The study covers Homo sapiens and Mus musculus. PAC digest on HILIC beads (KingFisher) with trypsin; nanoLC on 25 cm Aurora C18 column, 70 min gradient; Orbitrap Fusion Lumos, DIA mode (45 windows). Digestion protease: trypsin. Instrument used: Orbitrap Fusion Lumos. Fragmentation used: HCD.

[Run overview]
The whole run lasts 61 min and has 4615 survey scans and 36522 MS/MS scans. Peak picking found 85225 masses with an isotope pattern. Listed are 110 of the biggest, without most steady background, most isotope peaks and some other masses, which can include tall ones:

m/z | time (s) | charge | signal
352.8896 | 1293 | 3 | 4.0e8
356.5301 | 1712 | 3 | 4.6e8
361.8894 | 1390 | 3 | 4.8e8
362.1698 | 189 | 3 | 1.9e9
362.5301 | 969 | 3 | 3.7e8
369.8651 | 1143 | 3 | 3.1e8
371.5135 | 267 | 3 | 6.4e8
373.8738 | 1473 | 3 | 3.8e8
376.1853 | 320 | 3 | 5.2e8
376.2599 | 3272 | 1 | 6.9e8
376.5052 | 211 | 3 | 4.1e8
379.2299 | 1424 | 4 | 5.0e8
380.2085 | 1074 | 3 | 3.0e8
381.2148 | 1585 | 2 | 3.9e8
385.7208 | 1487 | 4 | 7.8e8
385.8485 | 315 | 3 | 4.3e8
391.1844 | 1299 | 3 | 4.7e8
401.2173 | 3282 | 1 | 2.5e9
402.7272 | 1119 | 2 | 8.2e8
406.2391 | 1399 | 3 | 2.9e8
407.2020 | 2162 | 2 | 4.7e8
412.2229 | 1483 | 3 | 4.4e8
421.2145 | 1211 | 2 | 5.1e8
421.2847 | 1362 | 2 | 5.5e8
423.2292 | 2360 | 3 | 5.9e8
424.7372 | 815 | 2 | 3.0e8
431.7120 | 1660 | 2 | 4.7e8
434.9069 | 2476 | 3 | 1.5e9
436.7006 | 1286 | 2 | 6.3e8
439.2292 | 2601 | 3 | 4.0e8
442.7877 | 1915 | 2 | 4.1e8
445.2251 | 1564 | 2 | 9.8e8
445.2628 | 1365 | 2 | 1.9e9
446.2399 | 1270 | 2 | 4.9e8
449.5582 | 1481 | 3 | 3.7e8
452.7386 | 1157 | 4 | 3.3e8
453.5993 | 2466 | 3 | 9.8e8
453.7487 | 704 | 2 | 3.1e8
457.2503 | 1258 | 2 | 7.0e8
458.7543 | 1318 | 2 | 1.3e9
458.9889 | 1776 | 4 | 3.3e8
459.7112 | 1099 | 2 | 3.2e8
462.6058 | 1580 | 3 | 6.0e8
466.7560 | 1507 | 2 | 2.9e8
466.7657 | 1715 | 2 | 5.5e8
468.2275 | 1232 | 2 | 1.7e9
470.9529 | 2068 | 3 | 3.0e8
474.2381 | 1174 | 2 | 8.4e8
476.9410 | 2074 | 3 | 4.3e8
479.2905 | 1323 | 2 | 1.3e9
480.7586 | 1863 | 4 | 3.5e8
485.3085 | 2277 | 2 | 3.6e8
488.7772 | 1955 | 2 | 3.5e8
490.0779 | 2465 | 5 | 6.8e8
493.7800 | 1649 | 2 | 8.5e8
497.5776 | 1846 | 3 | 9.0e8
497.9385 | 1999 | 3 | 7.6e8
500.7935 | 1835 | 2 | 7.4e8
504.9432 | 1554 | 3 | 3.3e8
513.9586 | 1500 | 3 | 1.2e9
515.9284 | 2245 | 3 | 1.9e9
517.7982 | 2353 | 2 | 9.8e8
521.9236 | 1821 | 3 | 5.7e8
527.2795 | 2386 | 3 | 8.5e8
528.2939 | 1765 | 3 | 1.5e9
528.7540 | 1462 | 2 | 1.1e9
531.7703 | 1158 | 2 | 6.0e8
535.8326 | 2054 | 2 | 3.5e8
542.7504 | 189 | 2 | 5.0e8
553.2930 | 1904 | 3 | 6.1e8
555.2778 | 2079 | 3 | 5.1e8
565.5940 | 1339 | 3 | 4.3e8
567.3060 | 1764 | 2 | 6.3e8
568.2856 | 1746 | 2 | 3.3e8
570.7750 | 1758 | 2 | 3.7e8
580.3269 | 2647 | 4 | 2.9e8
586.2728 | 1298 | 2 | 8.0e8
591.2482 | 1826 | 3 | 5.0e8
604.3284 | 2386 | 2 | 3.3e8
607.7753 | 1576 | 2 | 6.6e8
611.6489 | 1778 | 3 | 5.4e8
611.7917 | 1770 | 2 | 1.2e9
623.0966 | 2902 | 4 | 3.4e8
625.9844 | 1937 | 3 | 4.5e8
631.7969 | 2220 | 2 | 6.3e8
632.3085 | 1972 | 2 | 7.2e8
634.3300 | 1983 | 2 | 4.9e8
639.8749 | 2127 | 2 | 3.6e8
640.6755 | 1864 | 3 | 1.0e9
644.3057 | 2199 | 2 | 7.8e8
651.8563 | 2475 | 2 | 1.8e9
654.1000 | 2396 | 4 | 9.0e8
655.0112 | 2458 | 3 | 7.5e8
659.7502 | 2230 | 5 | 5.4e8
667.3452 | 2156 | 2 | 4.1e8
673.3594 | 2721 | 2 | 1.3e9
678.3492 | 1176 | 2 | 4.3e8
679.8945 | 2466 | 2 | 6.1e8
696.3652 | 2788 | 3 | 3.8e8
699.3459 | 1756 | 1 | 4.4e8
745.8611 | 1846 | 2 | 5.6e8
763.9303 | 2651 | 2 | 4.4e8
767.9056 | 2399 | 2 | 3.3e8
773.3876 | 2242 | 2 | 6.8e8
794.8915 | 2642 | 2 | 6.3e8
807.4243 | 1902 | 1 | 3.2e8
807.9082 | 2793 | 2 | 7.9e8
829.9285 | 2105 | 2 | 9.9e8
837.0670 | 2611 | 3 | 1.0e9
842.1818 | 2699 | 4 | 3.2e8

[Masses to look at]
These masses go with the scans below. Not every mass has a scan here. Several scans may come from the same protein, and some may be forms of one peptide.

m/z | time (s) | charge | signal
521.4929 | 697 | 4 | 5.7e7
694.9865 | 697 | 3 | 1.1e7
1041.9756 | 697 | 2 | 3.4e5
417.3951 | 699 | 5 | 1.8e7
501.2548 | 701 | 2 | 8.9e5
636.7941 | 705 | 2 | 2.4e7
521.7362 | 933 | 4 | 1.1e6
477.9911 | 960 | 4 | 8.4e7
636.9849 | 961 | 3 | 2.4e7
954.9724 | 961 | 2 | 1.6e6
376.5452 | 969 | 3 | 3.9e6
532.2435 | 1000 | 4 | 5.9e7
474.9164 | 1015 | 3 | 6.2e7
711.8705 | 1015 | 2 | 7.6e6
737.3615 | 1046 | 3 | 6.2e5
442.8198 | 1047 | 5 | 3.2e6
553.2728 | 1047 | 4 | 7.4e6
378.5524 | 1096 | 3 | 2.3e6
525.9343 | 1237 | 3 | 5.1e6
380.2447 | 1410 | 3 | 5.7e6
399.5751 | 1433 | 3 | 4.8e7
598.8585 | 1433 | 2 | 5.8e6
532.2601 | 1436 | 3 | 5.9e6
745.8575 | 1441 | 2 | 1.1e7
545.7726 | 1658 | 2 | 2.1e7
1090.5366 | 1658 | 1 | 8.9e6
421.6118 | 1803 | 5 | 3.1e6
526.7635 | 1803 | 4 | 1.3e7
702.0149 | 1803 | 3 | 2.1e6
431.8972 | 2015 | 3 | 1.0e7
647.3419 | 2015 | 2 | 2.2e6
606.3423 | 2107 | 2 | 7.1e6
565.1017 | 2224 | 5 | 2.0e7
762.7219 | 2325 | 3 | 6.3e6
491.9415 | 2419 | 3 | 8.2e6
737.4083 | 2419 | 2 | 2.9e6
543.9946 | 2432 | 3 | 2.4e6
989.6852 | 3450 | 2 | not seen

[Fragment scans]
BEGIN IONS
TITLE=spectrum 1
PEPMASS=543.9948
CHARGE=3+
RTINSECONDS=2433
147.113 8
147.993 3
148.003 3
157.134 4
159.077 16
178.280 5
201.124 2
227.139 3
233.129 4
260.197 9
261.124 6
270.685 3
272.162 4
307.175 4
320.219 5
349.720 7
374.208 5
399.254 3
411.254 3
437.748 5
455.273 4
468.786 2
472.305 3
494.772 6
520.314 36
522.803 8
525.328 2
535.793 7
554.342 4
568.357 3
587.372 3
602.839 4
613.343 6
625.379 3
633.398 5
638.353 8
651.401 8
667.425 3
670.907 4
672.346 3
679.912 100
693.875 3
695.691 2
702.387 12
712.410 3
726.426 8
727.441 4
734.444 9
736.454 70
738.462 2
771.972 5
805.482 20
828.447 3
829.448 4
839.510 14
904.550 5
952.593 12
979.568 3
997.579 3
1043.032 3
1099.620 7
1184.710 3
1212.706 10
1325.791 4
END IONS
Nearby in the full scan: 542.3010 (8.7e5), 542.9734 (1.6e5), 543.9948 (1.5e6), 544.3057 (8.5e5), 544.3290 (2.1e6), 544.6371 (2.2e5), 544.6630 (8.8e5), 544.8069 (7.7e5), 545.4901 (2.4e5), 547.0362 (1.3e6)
Potential peptides:
- SAIGQRIVATLPYIK (99%)
From: DNA-directed RNA polymerase II subunit RPB2 (POLR2B, P30876)
Assignments: y1 (147.113), b2 (159.077), int PY-28 (233.129), y2 (260.197), int PY (261.124), b3 (272.162), b6^2 (307.175), int LPY (374.208), int IGQR (455.273), y4 (520.314), y10^2 (587.372), b6 (613.343), y5 (633.398), y11^2 (651.401), y12-18^2 (670.907), y12^2 (679.912), b7 (726.426), y6 (734.444), y13^2 (736.454), y14^2 (771.972), y7 (805.482), y8 (904.550), b10-18 (979.568), b10 (997.579)

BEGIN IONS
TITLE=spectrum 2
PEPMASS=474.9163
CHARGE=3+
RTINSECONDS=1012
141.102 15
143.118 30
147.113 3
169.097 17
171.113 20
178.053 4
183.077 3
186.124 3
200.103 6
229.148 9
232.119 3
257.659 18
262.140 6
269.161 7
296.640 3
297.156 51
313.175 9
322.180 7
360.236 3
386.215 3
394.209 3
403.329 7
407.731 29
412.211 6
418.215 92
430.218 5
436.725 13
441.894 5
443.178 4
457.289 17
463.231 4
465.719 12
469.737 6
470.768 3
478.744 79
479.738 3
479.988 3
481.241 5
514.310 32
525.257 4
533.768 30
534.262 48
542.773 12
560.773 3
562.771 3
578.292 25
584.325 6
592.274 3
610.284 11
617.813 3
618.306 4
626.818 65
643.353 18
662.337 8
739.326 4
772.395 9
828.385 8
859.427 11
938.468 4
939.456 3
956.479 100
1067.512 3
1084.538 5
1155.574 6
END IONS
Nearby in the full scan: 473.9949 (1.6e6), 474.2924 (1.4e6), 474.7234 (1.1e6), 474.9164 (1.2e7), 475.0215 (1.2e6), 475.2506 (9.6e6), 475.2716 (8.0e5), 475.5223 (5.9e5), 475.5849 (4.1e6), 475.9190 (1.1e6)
Potential peptides:
- VAPAQPSEEGPGRK (99%)
From: Eukaryotic translation initiation factor 4B (EIF4B, P23588)
Assignments: int AP-28 (141.102), a2 (143.118), y1 (147.113), int AP (169.097), b2 (171.113), int AQ (200.103), y4^2 (229.148), y5^2 (257.659), int PAQ (297.156), y6-18^2 (313.175), y6^2 (322.180), y3 (360.236), int PAQP (394.209), y12^3 (418.215), y8^2 (430.218), y13^3 (441.894), int PSEE (443.178), y4 (457.289), y9-18^2 (469.737), y9^2 (478.744), int PAQPS (481.241), y5 (514.310), y10-18^2 (533.768), y10-17^2 (534.262), y10^2 (542.773), y11^2 (578.292), int PAQPSE (610.284), y12-18^2 (617.813), y12-17^2 (618.306), y12^2 (626.818), y6 (643.353), y13^2 (662.337), y7 (772.395), y8 (859.427), y9-18 (938.468), y9-17 (939.456), y9 (956.479), y10-17 (1067.512), y10 (1084.538), y11 (1155.574)

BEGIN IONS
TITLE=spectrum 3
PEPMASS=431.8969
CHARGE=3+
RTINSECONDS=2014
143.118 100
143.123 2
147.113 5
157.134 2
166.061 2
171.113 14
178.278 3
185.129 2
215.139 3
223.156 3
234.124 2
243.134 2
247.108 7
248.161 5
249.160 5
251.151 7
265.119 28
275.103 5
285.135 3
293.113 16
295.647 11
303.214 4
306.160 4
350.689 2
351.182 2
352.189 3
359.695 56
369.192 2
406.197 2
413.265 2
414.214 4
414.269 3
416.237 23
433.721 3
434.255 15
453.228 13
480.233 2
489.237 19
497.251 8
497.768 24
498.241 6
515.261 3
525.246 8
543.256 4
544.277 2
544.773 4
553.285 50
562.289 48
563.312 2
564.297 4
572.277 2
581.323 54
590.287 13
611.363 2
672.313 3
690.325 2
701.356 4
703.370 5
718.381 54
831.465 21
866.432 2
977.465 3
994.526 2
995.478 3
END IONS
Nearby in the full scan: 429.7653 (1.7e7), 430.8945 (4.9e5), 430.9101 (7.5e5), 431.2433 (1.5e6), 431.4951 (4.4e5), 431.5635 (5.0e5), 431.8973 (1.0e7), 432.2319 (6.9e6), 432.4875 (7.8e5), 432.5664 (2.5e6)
Potential peptides:
- GLEYLHFMRK (99%)
From: Serine/threonine-protein kinase 3 (STK3, Q13188) (or a close relative)
Assignments: a2 (143.118), y1 (147.113), b2 (171.113), int LE-28 (215.139), int LH-28 (223.156), int LE (243.134), int LH (251.151), int EY-28 (265.119), int EY-18 (275.103), int HF (285.135), int EY (293.113), y2 (303.214), y5-17^2 (351.182), y5^2 (359.695), int LEY (406.197), int YLH (414.214), y6^2 (416.237), y3 (434.255), y7^2 (497.768), int EYLH (543.256), y8-18^2 (553.285), y8^2 (562.289), y4-18 (563.312), y4-17 (564.297), int HFMR (572.277), y4 (581.323), y5-17 (701.356), y5 (718.381), y6 (831.465), y7 (994.526)

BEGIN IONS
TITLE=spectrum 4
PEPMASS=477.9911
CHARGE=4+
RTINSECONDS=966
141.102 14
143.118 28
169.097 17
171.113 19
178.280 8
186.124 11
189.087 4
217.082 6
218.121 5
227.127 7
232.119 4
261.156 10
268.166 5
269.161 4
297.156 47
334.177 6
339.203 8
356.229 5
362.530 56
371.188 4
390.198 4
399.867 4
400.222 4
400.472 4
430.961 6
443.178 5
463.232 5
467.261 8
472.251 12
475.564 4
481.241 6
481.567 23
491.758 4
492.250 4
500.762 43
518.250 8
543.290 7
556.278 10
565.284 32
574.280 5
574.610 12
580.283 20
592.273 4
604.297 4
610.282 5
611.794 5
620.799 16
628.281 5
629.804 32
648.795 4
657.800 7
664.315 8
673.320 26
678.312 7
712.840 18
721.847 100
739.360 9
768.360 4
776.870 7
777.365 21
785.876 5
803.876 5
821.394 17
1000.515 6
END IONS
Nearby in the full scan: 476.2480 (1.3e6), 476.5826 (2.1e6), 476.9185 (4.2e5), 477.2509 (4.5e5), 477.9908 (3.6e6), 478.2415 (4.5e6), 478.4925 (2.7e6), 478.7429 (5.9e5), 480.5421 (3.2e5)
Relative to scan 2, this peptide measures about 486.21 Da heavier. Shared peaks include that scan's b2. Shifted by that mass, divided by the ion's charge: scan 2's y4^2 to 472.251 (y8^2 here), y5 to 1000.515 (y9 here), y5^2 to 500.762 (y9^2 here), y6^2 to 565.284 (y10^2 here), y8^2 to 673.320 (y12^2 here).
Potential peptides:
- VAPAQPSEEGPGRKDENK (99%)
From: Eukaryotic translation initiation factor 4B (EIF4B, P23588)
Assignments: int AP-28 (141.102), a2 (143.118), int AP (169.097), b2 (171.113), int SE-28 (189.087), int SE (217.082), y2 (261.156), b3 (268.166), int PAQ (297.156), y9^3 (334.177), b4 (339.203), y3 (390.198), int PSEE (443.178), b5 (467.261), y8^2 (472.251), int PAQPS (481.241), y13^3 (481.567), y9-18^2 (491.758), y9-17^2 (492.250), y9^2 (500.762), y10-18^2 (556.278), y10^2 (565.284), y16^3 (580.283), int PAQPSE (610.282), y11-18^2 (620.799), y11^2 (629.804), y12-18^2 (664.315), y12^2 (673.320), y13-18^2 (712.840), y13^2 (721.847), y14-18^2 (776.870), y14-17^2 (777.365), y14^2 (785.876), y15^2 (821.394), y9 (1000.515)

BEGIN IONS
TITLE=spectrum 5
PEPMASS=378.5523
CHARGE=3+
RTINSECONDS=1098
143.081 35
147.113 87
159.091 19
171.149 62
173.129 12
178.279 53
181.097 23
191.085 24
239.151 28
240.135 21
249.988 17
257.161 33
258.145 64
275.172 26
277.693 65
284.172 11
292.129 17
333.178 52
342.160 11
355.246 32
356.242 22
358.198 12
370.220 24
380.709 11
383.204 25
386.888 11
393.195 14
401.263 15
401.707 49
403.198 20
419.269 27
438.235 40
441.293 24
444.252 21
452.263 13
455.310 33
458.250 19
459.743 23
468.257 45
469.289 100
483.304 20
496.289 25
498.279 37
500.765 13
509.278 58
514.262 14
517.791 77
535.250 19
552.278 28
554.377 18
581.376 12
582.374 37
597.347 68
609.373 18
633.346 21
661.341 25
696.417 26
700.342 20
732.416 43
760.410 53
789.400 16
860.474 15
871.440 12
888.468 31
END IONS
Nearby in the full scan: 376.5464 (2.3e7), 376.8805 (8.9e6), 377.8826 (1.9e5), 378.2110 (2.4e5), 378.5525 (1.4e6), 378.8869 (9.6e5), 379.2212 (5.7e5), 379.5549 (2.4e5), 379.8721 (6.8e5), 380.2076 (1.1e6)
Potential peptides:
- VVRNLNYQK (99%)
From: Methylcrotonoyl-CoA carboxylase beta chain, mitochondrial (MCCC2, Q9HCC0)
Assignments: y1 (147.113), a2 (171.149), y2-18 (257.161), y2-17 (258.145), y2 (275.172), int YQ (292.129), b3 (355.246), int VRN (370.220), y3 (438.235), a4 (441.293), b4-17 (452.263), y7-17^2 (459.743), y7^2 (468.257), b4 (469.289), int VRNL (483.304), int RNLN (498.279), y8-17^2 (509.278), y8^2 (517.791), y4-17 (535.250), y4 (552.278), a5 (554.377), b5 (582.374), b6 (696.417)

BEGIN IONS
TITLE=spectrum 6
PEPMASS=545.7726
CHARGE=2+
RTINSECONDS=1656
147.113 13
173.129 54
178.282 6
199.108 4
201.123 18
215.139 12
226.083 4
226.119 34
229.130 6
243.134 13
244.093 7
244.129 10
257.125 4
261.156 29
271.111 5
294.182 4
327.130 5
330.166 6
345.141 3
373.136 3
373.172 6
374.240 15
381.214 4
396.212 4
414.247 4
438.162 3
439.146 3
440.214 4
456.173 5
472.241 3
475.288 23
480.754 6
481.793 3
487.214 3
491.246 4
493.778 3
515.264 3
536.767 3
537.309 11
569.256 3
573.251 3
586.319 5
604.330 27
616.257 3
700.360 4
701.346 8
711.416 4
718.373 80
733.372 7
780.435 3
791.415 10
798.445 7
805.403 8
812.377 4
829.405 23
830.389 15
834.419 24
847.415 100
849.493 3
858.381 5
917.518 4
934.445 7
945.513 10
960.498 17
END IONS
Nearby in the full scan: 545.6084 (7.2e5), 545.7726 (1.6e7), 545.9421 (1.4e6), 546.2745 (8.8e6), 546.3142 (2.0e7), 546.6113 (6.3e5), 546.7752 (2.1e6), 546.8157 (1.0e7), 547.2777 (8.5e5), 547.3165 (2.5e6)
Potential peptides:
- (carb)-SLENETLNK (90%)
From: Eukaryotic translation initiation factor 4B (EIF4B, P23588)
Assignments: y1 (147.113), int TL (215.139), int EN-18 (226.083), b2-18 (226.119), int LE (243.134), int EN (244.093), b2 (244.129), y2 (261.156), int NET-18 (327.130), int NET (345.141), int ENE (373.136), b3 (373.172), y3 (374.240), y8-17^2 (472.241), y4 (475.288), y8^2 (480.754), b4 (487.214), p-18^2 (536.767), y5-18 (586.319), y5 (604.330), b5 (616.257), y6-18 (700.360), y6-17 (701.346), y6 (718.373), b7-18 (812.377), y7-18 (829.405), b7 (830.389), y7 (847.415), y8 (960.498)

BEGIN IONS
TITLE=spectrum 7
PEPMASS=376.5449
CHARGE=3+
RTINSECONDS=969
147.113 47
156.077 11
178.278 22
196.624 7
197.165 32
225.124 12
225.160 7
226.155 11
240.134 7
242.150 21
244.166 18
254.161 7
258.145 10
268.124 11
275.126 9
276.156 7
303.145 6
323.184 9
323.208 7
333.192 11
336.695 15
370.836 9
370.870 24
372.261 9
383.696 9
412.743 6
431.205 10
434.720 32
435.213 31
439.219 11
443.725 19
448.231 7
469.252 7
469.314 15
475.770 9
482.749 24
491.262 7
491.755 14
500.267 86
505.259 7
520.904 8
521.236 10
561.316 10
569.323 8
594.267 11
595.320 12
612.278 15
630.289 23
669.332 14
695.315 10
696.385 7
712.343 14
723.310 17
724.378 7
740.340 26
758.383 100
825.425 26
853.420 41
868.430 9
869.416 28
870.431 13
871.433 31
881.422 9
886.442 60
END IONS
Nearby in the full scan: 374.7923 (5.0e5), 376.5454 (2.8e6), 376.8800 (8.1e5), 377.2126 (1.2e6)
Potential peptides:
- KLQYRYEK (99%)
From: Rap guanine nucleotide exchange factor 1 (RAPGEF1, Q13905)
Assignments: y1 (147.113), b2-17 (225.160), int LQ (242.150), y2-18 (258.145), y2 (276.156), b5-17^2 (336.695), p-17^3 (370.870), y6-18^2 (434.720), y6-17^2 (435.213), y3 (439.219), y6^2 (443.725), int QYR (448.231), b7-17^2 (482.749), b7^2 (491.262), y7-17^2 (491.755), y7^2 (500.267), int LQYR (561.316), y4 (595.320), int YRYE (612.278), y5 (758.383), y6-18 (868.430), y6-17 (869.416), y6 (886.442)

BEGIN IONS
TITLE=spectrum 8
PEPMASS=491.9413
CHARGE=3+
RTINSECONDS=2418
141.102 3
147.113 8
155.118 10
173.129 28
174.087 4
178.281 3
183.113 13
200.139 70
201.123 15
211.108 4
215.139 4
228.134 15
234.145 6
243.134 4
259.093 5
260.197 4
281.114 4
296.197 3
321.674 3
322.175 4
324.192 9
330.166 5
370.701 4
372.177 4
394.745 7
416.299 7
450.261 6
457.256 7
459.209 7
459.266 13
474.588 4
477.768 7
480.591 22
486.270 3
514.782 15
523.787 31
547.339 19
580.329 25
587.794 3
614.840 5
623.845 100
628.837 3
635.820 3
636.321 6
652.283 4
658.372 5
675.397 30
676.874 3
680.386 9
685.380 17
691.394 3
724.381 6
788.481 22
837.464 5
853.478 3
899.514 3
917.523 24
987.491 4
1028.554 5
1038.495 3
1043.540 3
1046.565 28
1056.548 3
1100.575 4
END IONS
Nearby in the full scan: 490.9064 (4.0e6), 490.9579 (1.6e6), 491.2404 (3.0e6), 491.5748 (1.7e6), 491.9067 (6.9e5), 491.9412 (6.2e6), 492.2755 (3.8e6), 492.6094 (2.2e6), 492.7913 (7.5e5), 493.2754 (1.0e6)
Potential peptides:
- NLSLEELQMRLK (99%)
From: Serine/threonine-protein kinase 3 (STK3, Q13188)
Assignments: y1 (147.113), int LS-28 (173.129), int LS-18 (183.113), a2 (200.139), int LS (201.123), b2-17 (211.108), int LE-28 (215.139), b2 (228.134), int LE (243.134), int EE (259.093), y2 (260.197), int SLE (330.166), int LEE (372.177), y6^2 (394.745), y3 (416.299), y7-18^2 (450.261), int SLEE (459.209), y7^2 (459.266), p-17^3 (486.270), y8-18^2 (514.782), y8^2 (523.787), y4 (547.339), y9^2 (580.329), y10-18^2 (614.840), y10^2 (623.845), y5-17 (658.372), y5 (675.397), y11^2 (680.386), y6 (788.481), y7-18 (899.514), y7 (917.523), y8-18 (1028.554), y8 (1046.565)

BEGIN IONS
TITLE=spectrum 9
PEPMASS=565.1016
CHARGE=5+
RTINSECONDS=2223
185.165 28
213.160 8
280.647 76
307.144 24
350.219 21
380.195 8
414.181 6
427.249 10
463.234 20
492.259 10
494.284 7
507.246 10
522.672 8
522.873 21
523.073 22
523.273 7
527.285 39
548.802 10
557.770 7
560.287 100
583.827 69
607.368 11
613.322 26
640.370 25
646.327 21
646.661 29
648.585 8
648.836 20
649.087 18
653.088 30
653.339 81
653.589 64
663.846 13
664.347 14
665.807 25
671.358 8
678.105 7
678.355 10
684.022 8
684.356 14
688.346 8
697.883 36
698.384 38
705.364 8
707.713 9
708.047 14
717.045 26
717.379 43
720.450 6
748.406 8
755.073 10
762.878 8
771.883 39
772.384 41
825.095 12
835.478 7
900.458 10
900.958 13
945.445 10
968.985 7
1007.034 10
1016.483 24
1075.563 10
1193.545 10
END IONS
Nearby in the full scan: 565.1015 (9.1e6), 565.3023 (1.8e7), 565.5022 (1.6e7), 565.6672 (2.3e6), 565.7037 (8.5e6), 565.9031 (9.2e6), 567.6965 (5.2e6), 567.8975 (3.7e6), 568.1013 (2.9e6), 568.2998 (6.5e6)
Potential peptides:
- IVHSSMTRAIETTDIISRHLPGVC(cam)K (99%)
From: Serine/threonine-protein phosphatase PGAM5, mitochondrial (PGAM5, Q96HS1)
Assignments: a2 (185.165), b2 (213.160), y5^2 (280.647), y2 (307.144), b3 (350.219), int PGVC(cam) (414.181), y11^3 (427.249), y4 (463.234), b9^2 (492.259), int ISRH (494.284), y23^5 (522.672), y23^5+i (522.873), y23^5+2i (523.073), y23^5+3i (523.273), y9^2 (527.285), b10^2 (548.802), y5 (560.287), y10^2 (583.827), b11^2 (613.322), y11^2 (640.370), b12^2 (663.846), b12^2+i (664.347), b18^3 (671.358), y12^2 (697.883), y12^2+i (698.384), b13-18^2 (705.364), b19^3 (717.045), b19^3+i (717.379), y13^2 (748.406), b14-18^2 (762.878), b14^2 (771.883), b14^2+i (772.384)

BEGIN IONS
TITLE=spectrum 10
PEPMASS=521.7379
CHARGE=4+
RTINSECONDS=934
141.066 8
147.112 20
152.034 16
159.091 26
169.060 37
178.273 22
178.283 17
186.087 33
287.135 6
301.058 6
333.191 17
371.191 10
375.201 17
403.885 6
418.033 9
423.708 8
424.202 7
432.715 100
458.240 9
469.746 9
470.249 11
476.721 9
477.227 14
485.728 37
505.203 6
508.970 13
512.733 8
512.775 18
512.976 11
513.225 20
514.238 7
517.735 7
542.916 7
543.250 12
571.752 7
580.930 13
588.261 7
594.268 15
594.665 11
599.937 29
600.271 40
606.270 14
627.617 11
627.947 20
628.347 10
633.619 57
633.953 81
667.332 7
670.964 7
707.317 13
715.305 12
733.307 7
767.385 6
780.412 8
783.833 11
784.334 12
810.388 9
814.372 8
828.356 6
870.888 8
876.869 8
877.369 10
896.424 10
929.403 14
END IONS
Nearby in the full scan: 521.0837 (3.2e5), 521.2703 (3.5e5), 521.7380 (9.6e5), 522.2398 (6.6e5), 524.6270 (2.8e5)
Potential peptides:
- GQTGNSSRGPGDGGN(deam)RDHWK (90%)
- GQTGNSSRGPGDGGNR(cit)DHWK (5%)
From: Eukaryotic translation initiation factor 4B (EIF4B, P23588)
Assignments (top candidate): y1 (147.112), imm W (159.091), b2-17 (169.060), b2 (186.087), b3 (287.135), y2 (333.191), y5^2 (371.191), y3 (470.249), y8-18^2 (476.721), y8^2 (485.728), y15^3 (542.916), y15^3+i (543.250), y10^2 (571.752), y16^3 (580.930), y17^3 (599.937), y17^3+i (600.271), y18^3 (633.619), y18^3+i (633.953), b9-17 (828.356), y16^2 (870.888)

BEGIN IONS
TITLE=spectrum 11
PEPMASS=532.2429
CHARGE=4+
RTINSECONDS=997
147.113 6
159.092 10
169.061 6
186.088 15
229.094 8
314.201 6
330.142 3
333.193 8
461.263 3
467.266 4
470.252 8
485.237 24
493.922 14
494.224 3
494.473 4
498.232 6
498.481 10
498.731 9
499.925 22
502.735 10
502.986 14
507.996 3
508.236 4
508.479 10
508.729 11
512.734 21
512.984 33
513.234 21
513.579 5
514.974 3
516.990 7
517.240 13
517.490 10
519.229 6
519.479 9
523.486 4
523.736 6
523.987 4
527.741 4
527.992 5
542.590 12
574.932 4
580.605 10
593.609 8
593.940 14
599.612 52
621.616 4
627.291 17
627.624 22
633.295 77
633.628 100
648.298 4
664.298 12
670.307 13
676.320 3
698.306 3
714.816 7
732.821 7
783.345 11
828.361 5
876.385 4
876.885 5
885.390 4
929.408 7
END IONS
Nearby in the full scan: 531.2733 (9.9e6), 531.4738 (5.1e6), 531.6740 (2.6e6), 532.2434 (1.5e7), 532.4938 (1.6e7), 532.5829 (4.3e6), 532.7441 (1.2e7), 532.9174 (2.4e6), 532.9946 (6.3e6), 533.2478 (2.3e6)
Potential peptides:
- (carb)-GQTGNSSRGPGDGGNRDHWK (40%)
From: Eukaryotic translation initiation factor 4B (EIF4B, P23588), if the peptide is right
Assignments: y1 (147.113), imm W (159.092), b2 (229.094), b3 (330.142), y2 (333.193), y3 (470.252), y8^2 (485.237), b11-18^2 (512.734), b11-18^2+i (513.234), y14^3 (513.579), p-18^4 (527.741), p-17^4 (527.992), y15^3 (542.590), y16^3 (580.605), y17^3 (599.612), y18^3 (633.295), y18^3+i (633.628), y12^2 (648.298)

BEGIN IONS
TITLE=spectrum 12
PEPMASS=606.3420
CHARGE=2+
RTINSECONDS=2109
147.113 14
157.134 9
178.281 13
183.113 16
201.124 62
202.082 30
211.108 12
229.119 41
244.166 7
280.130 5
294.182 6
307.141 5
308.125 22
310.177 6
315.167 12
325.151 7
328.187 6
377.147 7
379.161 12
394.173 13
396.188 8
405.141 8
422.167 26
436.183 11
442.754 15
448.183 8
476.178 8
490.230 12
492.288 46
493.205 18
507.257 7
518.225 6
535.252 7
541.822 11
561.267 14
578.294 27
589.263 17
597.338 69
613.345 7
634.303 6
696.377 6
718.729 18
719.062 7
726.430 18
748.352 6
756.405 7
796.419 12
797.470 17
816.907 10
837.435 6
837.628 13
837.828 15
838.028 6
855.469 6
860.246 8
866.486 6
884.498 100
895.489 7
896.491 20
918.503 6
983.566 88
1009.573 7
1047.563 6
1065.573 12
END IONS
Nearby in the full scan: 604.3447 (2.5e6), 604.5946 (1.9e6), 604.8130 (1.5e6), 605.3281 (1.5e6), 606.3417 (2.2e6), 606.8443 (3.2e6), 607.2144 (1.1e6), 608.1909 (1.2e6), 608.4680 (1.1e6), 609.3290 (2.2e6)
Potential peptides:
- EVVSALRYFK (99%)
From: Rap guanine nucleotide exchange factor 1 (RAPGEF1, Q13905)
Assignments: y1 (147.113), a2 (201.124), b2-18 (211.108), b2 (229.119), y2 (294.182), b3-18 (310.177), b3 (328.187), y7^2 (442.754), y8^2 (492.288), y9^2 (541.822), p-18^2 (597.338), y4 (613.345), y5 (726.430), y6 (797.470), y7-18 (866.486), y7 (884.498), b8 (918.503), y8 (983.566), b9-18 (1047.563), b9 (1065.573)

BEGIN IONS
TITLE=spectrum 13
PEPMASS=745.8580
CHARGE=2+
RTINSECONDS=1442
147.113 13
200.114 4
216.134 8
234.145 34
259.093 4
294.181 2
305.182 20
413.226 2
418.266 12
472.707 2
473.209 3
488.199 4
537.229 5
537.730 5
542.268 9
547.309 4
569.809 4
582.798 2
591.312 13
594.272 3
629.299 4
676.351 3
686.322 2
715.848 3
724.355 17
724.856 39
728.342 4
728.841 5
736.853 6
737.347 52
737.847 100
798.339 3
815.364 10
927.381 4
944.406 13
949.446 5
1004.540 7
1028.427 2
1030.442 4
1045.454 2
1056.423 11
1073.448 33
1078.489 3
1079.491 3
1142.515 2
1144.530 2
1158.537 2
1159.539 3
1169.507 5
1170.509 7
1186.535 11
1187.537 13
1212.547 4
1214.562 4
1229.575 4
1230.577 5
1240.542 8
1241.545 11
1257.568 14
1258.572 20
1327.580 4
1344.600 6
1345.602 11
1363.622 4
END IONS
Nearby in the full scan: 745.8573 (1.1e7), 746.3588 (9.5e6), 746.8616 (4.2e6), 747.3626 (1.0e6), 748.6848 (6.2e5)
Potential peptides:
- (carb)-RNVESGEEELASK (80%)
From: Serine/threonine-protein phosphatase PGAM5, mitochondrial (PGAM5, Q96HS1), if the peptide is right
Assignments: y1 (147.113), b1 (200.114), y2-18 (216.134), y2 (234.145), int EE (259.093), y3 (305.182), b3 (413.226), y4 (418.266), b8^2 (472.707), b9^2 (537.229), b9^2+i (537.730), b4 (542.268), y5 (547.309), b5 (629.299), y6 (676.351), b6 (686.322), p-18^2 (736.853), p-17^2 (737.347), b7-17 (798.339), b7 (815.364), b8-17 (927.381), b8 (944.406), y9 (949.446), a9 (1045.454), b9-17 (1056.423), b9 (1073.448), y10 (1078.489), y10+i (1079.491), a10 (1158.537), y11-18 (1159.539), b10-17 (1169.507), b10-17+i (1170.509), b10 (1186.535), b10+i (1187.537), a11 (1229.575), a11+i (1230.577), b11-17 (1240.542), b11-17+i (1241.545), b11 (1257.568), b11+i (1258.572), b12-17 (1327.580), b12 (1344.600)

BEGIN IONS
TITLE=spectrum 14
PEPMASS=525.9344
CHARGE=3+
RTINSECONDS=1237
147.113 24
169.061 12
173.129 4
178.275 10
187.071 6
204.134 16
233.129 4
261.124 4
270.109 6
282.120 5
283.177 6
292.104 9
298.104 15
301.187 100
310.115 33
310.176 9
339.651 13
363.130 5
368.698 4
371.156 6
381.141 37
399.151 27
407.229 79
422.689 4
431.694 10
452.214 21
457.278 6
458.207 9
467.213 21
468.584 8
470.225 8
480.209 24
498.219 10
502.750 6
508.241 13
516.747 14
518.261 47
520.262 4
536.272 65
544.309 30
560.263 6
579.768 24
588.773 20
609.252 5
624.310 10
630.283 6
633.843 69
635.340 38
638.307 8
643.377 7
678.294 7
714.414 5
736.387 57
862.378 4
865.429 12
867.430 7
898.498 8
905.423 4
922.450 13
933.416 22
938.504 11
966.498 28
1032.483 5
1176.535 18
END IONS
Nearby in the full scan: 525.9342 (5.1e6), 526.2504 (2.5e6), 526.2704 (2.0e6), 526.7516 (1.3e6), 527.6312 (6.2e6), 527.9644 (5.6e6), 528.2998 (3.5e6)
Potential peptides:
- DGHPRDPSAVSGVPGK (99%)
From: Rap guanine nucleotide exchange factor 1 (RAPGEF1, Q13905)
Assignments: y1 (147.113), y2 (204.134), a3 (282.120), y3-18 (283.177), b3-18 (292.104), y3 (301.187), b3 (310.115), b6^2 (339.651), int DPSA (371.156), b8-18^2 (422.689), b8^2 (431.694), y5 (457.278), b9-18^2 (458.207), b9^2 (467.213), y14^3 (468.584), b10^2 (516.747), p-17^3 (520.262), y6 (544.309), b11^2 (560.263), b12-18^2 (579.768), b12^2 (588.773), int PRDPSA (624.310), y13^2 (633.843), b13^2 (638.307), y7 (643.377), b6 (678.294), y8 (714.414), b8 (862.378), y10 (898.498), a9 (905.423), b9 (933.416), b10 (1032.483), b12 (1176.535)

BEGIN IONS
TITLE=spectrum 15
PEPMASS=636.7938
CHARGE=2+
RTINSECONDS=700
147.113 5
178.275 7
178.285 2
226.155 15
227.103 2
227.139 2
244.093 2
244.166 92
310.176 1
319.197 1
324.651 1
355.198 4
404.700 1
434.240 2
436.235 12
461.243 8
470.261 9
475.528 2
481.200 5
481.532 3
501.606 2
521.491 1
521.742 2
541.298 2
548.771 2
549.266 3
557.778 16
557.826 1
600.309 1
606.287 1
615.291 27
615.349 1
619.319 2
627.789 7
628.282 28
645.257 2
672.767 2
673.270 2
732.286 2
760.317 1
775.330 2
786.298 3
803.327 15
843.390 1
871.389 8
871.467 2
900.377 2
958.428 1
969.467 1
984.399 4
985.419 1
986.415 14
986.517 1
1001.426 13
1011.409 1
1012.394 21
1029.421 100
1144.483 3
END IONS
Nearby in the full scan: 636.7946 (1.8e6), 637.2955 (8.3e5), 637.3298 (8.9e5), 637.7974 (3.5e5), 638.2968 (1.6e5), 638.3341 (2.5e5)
Potential peptides:
- (carb)-DQDSRSAPEPK (90%)
From: Eukaryotic translation initiation factor 4B (EIF4B, P23588)
Assignments: y1 (147.113), y2-18 (226.155), int PE (227.103), y2-17 (227.139), int QD (244.093), y2 (244.166), y3-18 (355.198), y8^2 (436.235), y4 (470.261), y5 (541.298), y10-18^2 (548.771), y10-17^2 (549.266), y10^2 (557.778), p-18^2 (627.789), p-17^2 (628.282), b5 (645.257), b6 (732.286), a7 (775.330), b7-17 (786.298), b7 (803.327), y8 (871.467), b8 (900.377), y9-17 (969.467), a9 (1001.426), b9-18 (1011.409), b9-17 (1012.394), b9 (1029.421)

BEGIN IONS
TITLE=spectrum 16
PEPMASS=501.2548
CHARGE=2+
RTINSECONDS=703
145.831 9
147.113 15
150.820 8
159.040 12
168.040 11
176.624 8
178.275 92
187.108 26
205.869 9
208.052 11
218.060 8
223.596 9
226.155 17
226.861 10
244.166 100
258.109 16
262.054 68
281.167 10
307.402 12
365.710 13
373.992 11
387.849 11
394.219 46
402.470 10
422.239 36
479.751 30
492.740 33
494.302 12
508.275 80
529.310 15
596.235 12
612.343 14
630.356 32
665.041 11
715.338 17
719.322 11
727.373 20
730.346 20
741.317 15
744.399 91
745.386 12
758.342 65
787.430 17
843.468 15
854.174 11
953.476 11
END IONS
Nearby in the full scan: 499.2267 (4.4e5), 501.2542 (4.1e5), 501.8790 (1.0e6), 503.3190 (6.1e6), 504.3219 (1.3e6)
Potential peptides:
- (carb)-DVNTREPK (90%)
From: Serine/threonine-protein phosphatase 6 catalytic subunit (PPP6C, O00743)
Assignments: y1 (147.113), b1 (159.040), y2-18 (226.155), y2 (244.166), b2 (258.109), y7^2 (422.239), p-17^2 (492.740), y4 (529.310), y5-18 (612.343), y5 (630.356), y6-17 (727.373), a6 (730.346), b6-17 (741.317), y6 (744.399), b6 (758.342), y7 (843.468)

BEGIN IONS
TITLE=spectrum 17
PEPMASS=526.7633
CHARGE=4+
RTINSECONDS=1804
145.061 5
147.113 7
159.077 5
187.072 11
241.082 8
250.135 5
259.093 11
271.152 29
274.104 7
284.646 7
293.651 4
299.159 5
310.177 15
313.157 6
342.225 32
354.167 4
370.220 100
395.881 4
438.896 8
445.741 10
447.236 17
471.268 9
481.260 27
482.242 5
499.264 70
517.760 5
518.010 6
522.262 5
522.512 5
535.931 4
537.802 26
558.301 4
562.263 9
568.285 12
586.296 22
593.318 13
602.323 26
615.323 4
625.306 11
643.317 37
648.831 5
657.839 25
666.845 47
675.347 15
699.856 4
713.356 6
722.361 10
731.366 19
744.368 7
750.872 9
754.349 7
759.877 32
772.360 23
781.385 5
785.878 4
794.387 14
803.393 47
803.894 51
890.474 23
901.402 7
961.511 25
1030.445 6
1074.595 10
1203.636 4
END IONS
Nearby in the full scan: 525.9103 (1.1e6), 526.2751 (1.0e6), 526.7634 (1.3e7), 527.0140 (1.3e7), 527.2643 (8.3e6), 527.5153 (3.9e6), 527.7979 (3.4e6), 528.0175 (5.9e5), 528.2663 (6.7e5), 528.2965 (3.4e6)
Potential peptides:
- RNVESGEEELASKLDHYK (99%)
From: Serine/threonine-protein phosphatase PGAM5, mitochondrial (PGAM5, Q96HS1)
Assignments: int SG (145.061), y1 (147.113), int AS (159.077), int GE (187.072), int EE-18 (241.082), b4^2 (250.135), int EE (259.093), b2 (271.152), int ESG (274.104), b5-18^2 (284.646), b5^2 (293.651), y2 (310.177), b6-18^2 (313.157), a3 (342.225), b3 (370.220), y7^2 (445.741), y3 (447.236), a4 (471.268), y8^2 (481.260), b4 (499.264), p-18^4 (522.262), p-17^4 (522.512), y14^3 (535.931), y9^2 (537.802), a5 (558.301), y4 (562.263), b5-18 (568.285), b5 (586.296), y10-18^2 (593.318), y10^2 (602.323), a6 (615.323), b6-18 (625.306), b6 (643.317), y11-18^2 (657.839), y11^2 (666.845), y5 (675.347), y12-18^2 (722.361), y12^2 (731.366), a7 (744.368), y13-18^2 (750.872), b7-18 (754.349), y13^2 (759.877), b7 (772.360), y14-18^2 (794.387), y14^2 (803.393), y14^2+i (803.894), y7 (890.474), b8 (901.402), y8 (961.511), b9 (1030.445), y9 (1074.595), y10 (1203.636)

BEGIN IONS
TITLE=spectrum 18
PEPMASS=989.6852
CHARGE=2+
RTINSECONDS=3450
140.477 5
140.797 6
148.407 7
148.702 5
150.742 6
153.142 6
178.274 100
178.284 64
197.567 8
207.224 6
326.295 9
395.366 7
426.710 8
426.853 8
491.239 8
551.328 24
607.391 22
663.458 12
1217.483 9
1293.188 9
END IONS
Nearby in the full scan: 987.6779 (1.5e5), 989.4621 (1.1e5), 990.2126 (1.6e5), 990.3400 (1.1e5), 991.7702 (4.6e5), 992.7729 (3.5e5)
Potential peptides: unknown

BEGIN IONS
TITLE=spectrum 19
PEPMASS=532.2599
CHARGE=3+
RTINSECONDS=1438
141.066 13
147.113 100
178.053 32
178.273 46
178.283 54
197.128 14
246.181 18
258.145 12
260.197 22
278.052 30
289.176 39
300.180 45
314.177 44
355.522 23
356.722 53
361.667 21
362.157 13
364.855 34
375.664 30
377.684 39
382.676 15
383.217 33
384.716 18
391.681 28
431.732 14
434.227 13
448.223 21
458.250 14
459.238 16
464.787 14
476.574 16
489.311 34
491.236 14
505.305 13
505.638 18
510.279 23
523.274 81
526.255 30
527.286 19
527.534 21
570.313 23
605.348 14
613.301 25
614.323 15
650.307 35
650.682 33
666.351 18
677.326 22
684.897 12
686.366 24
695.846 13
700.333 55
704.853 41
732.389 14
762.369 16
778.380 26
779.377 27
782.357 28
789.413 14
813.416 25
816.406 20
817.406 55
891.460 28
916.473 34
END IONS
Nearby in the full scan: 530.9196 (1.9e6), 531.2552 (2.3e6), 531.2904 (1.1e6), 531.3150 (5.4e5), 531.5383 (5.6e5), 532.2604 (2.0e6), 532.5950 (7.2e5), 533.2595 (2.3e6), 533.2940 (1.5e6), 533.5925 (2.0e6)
Potential peptides:
- ADSQRSHLSSFTMK (90%)
From: a variant or close relative of Rap guanine nucleotide exchange factor 1 (RAPGEF1, Q13905)
Assignments: y1 (147.113), b7-18^2 (382.676), b7^2 (391.681), b8^2 (448.223), p-18^3 (526.255), y5 (613.301), b12-18^2 (650.307), y12-18^2 (695.846), y6 (700.333), y12^2 (704.853), y13^2 (762.369), b7 (782.357), y7 (813.416)

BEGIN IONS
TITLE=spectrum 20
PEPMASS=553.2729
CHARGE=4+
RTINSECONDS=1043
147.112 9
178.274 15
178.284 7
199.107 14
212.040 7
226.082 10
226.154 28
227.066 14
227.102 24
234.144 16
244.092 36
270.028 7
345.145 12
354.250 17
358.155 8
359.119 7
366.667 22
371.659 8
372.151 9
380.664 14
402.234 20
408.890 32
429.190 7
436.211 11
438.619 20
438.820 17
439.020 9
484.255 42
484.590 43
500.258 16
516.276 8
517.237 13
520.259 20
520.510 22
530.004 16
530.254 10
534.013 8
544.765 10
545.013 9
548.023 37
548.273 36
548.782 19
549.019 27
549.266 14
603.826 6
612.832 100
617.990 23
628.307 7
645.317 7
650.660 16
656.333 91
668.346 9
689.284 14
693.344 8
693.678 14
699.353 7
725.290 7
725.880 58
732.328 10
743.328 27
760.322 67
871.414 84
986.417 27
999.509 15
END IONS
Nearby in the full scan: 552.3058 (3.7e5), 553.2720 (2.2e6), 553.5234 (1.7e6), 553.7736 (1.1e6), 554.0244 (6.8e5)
Potential peptides:
- DQDSRSAPEPKKPEENPASK (99%)
From: Eukaryotic translation initiation factor 4B (EIF4B, P23588)
Assignments: y1 (147.112), int PE-28 (199.107), b2-18 (226.082), int PK (226.154), b2-17 (227.066), int PE (227.102), y2 (234.144), b2 (244.092), b6^2 (345.145), int PKK (354.250), b3 (359.119), b7-18^2 (371.659), b7-17^2 (372.151), b7^2 (380.664), y4 (402.234), y11^3 (408.890), b8^2 (429.190), y8^2 (436.211), y13^3 (484.255), y13^3+i (484.590), y9^2 (500.258), y5 (516.276), p-17^4 (549.019), p-17^4+i (549.266), y11-18^2 (603.826), y11^2 (612.832), y17^3 (617.990), y6 (645.317), y18^3 (656.333), y12-18^2 (668.346), b6 (689.284), y13^2 (725.880), a7 (732.328), b7 (760.322), y8 (871.414), b9 (986.417), y9 (999.509)

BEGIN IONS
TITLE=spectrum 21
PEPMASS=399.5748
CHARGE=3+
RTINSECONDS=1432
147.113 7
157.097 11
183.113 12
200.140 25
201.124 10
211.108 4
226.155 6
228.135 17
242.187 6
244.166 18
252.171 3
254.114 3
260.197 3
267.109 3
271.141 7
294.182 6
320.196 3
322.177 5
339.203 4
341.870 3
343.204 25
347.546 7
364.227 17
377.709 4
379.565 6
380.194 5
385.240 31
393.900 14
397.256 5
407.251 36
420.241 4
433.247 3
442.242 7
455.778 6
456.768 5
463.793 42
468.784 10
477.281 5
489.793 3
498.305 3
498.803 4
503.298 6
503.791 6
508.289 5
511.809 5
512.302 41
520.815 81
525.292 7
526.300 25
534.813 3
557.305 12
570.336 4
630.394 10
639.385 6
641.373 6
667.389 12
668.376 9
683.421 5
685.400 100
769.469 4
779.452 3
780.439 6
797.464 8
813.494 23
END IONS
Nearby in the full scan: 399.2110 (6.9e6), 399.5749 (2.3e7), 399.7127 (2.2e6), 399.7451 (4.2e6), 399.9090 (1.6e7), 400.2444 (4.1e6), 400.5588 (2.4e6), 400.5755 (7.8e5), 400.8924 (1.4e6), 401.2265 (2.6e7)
Potential peptides:
- (carb)-LNLKPRSTPK (85%)
From: Eukaryotic translation initiation factor 4B (EIF4B, P23588)
Assignments: y1 (147.113), b1 (157.097), int NL-28 (200.140), y2-18 (226.155), int NL (228.135), int LK (242.187), y2 (244.166), b2-17 (254.114), b2 (271.141), y6^2 (343.204), y9^3 (347.546), p-17^3 (393.900), y7^2 (407.251), int PRST (442.242), y8^2 (463.793), b8^2 (477.281), y9-18^2 (511.809), y9-17^2 (512.302), y9^2 (520.815), y5-18 (570.336), y6-18 (667.389), y6-17 (668.376), y6 (685.400), y7 (813.494)

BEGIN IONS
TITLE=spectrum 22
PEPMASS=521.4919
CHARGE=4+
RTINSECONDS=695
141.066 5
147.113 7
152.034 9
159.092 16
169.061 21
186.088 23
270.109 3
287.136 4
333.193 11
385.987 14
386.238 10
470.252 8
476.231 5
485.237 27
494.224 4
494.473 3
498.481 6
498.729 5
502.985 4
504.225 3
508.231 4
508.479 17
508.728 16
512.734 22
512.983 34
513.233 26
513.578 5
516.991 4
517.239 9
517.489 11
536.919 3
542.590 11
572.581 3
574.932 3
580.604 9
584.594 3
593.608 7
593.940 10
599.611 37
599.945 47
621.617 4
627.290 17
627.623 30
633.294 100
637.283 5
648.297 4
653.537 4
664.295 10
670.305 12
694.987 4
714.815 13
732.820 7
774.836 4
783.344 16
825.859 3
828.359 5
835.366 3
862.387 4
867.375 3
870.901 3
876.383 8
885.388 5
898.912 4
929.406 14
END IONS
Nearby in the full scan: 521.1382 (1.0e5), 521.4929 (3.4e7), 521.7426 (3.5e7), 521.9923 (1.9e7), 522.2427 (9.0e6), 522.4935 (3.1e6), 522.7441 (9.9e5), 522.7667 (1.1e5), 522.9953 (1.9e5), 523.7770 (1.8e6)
Compared with scan 10, this peptide measures about 0.98 Da lighter. Shared peaks include scan 10's b2, b3, y1, y2 and y3. Shifted by that mass, divided by the ion's charge: scan 10's y8^2 to 485.237, y15^3 to 542.590, y16^3 to 580.604, y17^3 to 599.611, y18^3 to 633.294.
Potential peptides:
- GQTGNSSRGPGDGGNRDHWK (99%)
From: Eukaryotic translation initiation factor 4B (EIF4B, P23588)
Assignments: y1 (147.113), imm W (159.092), b2-17 (169.061), b2 (186.088), b3-17 (270.109), b3 (287.136), y2 (333.193), y3 (470.252), y8-18^2 (476.231), y8^2 (485.237), y14^3 (513.578), p-18^4 (516.991), p-17^4 (517.239), p-17^4+i (517.489), y15^3 (542.590), y16^3 (580.604), y17^3 (599.611), y17^3+i (599.945), y18^3 (633.294), y12^2 (648.297), p^3 (694.987), b9-17 (828.359), b18-17^2 (867.375), y17^2 (898.912)

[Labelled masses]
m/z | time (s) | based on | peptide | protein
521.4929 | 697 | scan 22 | GQTGNSSRGPGDGGNRDHWK | EIF4B
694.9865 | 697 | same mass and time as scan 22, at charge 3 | GQTGNSSRGPGDGGNRDHWK | EIF4B
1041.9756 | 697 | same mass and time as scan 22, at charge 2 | GQTGNSSRGPGDGGNRDHWK | EIF4B
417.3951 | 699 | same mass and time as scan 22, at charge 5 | GQTGNSSRGPGDGGNRDHWK | EIF4B
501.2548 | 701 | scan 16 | (carb)-DVNTREPK | PPP6C
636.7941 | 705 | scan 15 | (carb)-DQDSRSAPEPK | EIF4B
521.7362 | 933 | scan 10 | GQTGNSSRGPGDGGN(deam)RDHWK (site uncertain) | EIF4B
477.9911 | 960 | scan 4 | VAPAQPSEEGPGRKDENK | EIF4B
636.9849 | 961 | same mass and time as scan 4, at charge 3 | VAPAQPSEEGPGRKDENK | EIF4B
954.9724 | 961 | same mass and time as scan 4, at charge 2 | VAPAQPSEEGPGRKDENK | EIF4B
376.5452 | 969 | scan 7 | KLQYRYEK | RAPGEF1
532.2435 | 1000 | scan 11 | (carb)-GQTGNSSRGPGDGGNRDHWK (only a guess) | EIF4B, if the peptide is right
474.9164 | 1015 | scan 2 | VAPAQPSEEGPGRK | EIF4B
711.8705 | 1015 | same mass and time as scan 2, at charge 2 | VAPAQPSEEGPGRK | EIF4B
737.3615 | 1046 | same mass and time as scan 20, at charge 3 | DQDSRSAPEPKKPEENPASK | EIF4B
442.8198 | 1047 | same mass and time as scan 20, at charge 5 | DQDSRSAPEPKKPEENPASK | EIF4B
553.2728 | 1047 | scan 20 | DQDSRSAPEPKKPEENPASK | EIF4B
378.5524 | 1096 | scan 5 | VVRNLNYQK | MCCC2
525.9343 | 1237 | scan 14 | DGHPRDPSAVSGVPGK | RAPGEF1
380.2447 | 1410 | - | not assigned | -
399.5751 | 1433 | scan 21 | (carb)-LNLKPRSTPK | EIF4B
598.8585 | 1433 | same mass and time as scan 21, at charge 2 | (carb)-LNLKPRSTPK | EIF4B
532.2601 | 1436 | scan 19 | ADSQRSHLSSFTMK | a variant or close relative of RAPGEF1
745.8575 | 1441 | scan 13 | (carb)-RNVESGEEELASK (uncertain) | PGAM5, if the peptide is right
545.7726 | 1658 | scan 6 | (carb)-SLENETLNK | EIF4B
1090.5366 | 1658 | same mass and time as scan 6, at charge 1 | (carb)-SLENETLNK | EIF4B
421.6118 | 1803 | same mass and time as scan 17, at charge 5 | RNVESGEEELASKLDHYK | PGAM5
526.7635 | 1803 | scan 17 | RNVESGEEELASKLDHYK | PGAM5
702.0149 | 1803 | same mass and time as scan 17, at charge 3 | RNVESGEEELASKLDHYK | PGAM5
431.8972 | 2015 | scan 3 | GLEYLHFMRK | STK3 (or a close relative)
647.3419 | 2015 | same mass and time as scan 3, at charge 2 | GLEYLHFMRK | STK3 (or a close relative)
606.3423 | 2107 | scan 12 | EVVSALRYFK | RAPGEF1
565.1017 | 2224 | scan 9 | IVHSSMTRAIETTDIISRHLPGVC(cam)K | PGAM5
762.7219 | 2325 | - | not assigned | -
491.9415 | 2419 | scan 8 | NLSLEELQMRLK | STK3
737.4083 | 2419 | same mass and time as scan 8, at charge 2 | NLSLEELQMRLK | STK3
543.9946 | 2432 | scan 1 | SAIGQRIVATLPYIK | POLR2B
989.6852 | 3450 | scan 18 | not assigned | -

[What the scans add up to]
- Scans 2, 4, 6, 10, 15, 20, 21 and 22: 7 peptides of Eukaryotic translation initiation factor 4B (EIF4B, P23588). These scans cover residues 334-343, 445-453, 512-529, 538-557 and 567-586 of its 611 residues. Scan 11 may belong here too.
- Scans 3 and 8: 2 peptides of Serine/threonine-protein kinase 3 (STK3, Q13188). These scans cover residues 133-142 and 442-453 of its 491 residues. 1 of the peptides could also come from a close relative.
- Scans 7, 12, 14 and 19: 4 peptides of Rap guanine nucleotide exchange factor 1 (RAPGEF1, Q13905) or of its close relatives.
- Scans 9 and 17: 2 peptides of Serine/threonine-protein phosphatase PGAM5, mitochondrial (PGAM5, Q96HS1). These scans cover residues 76-93 and 145-169 of its 289 residues. Scan 13 may belong here too.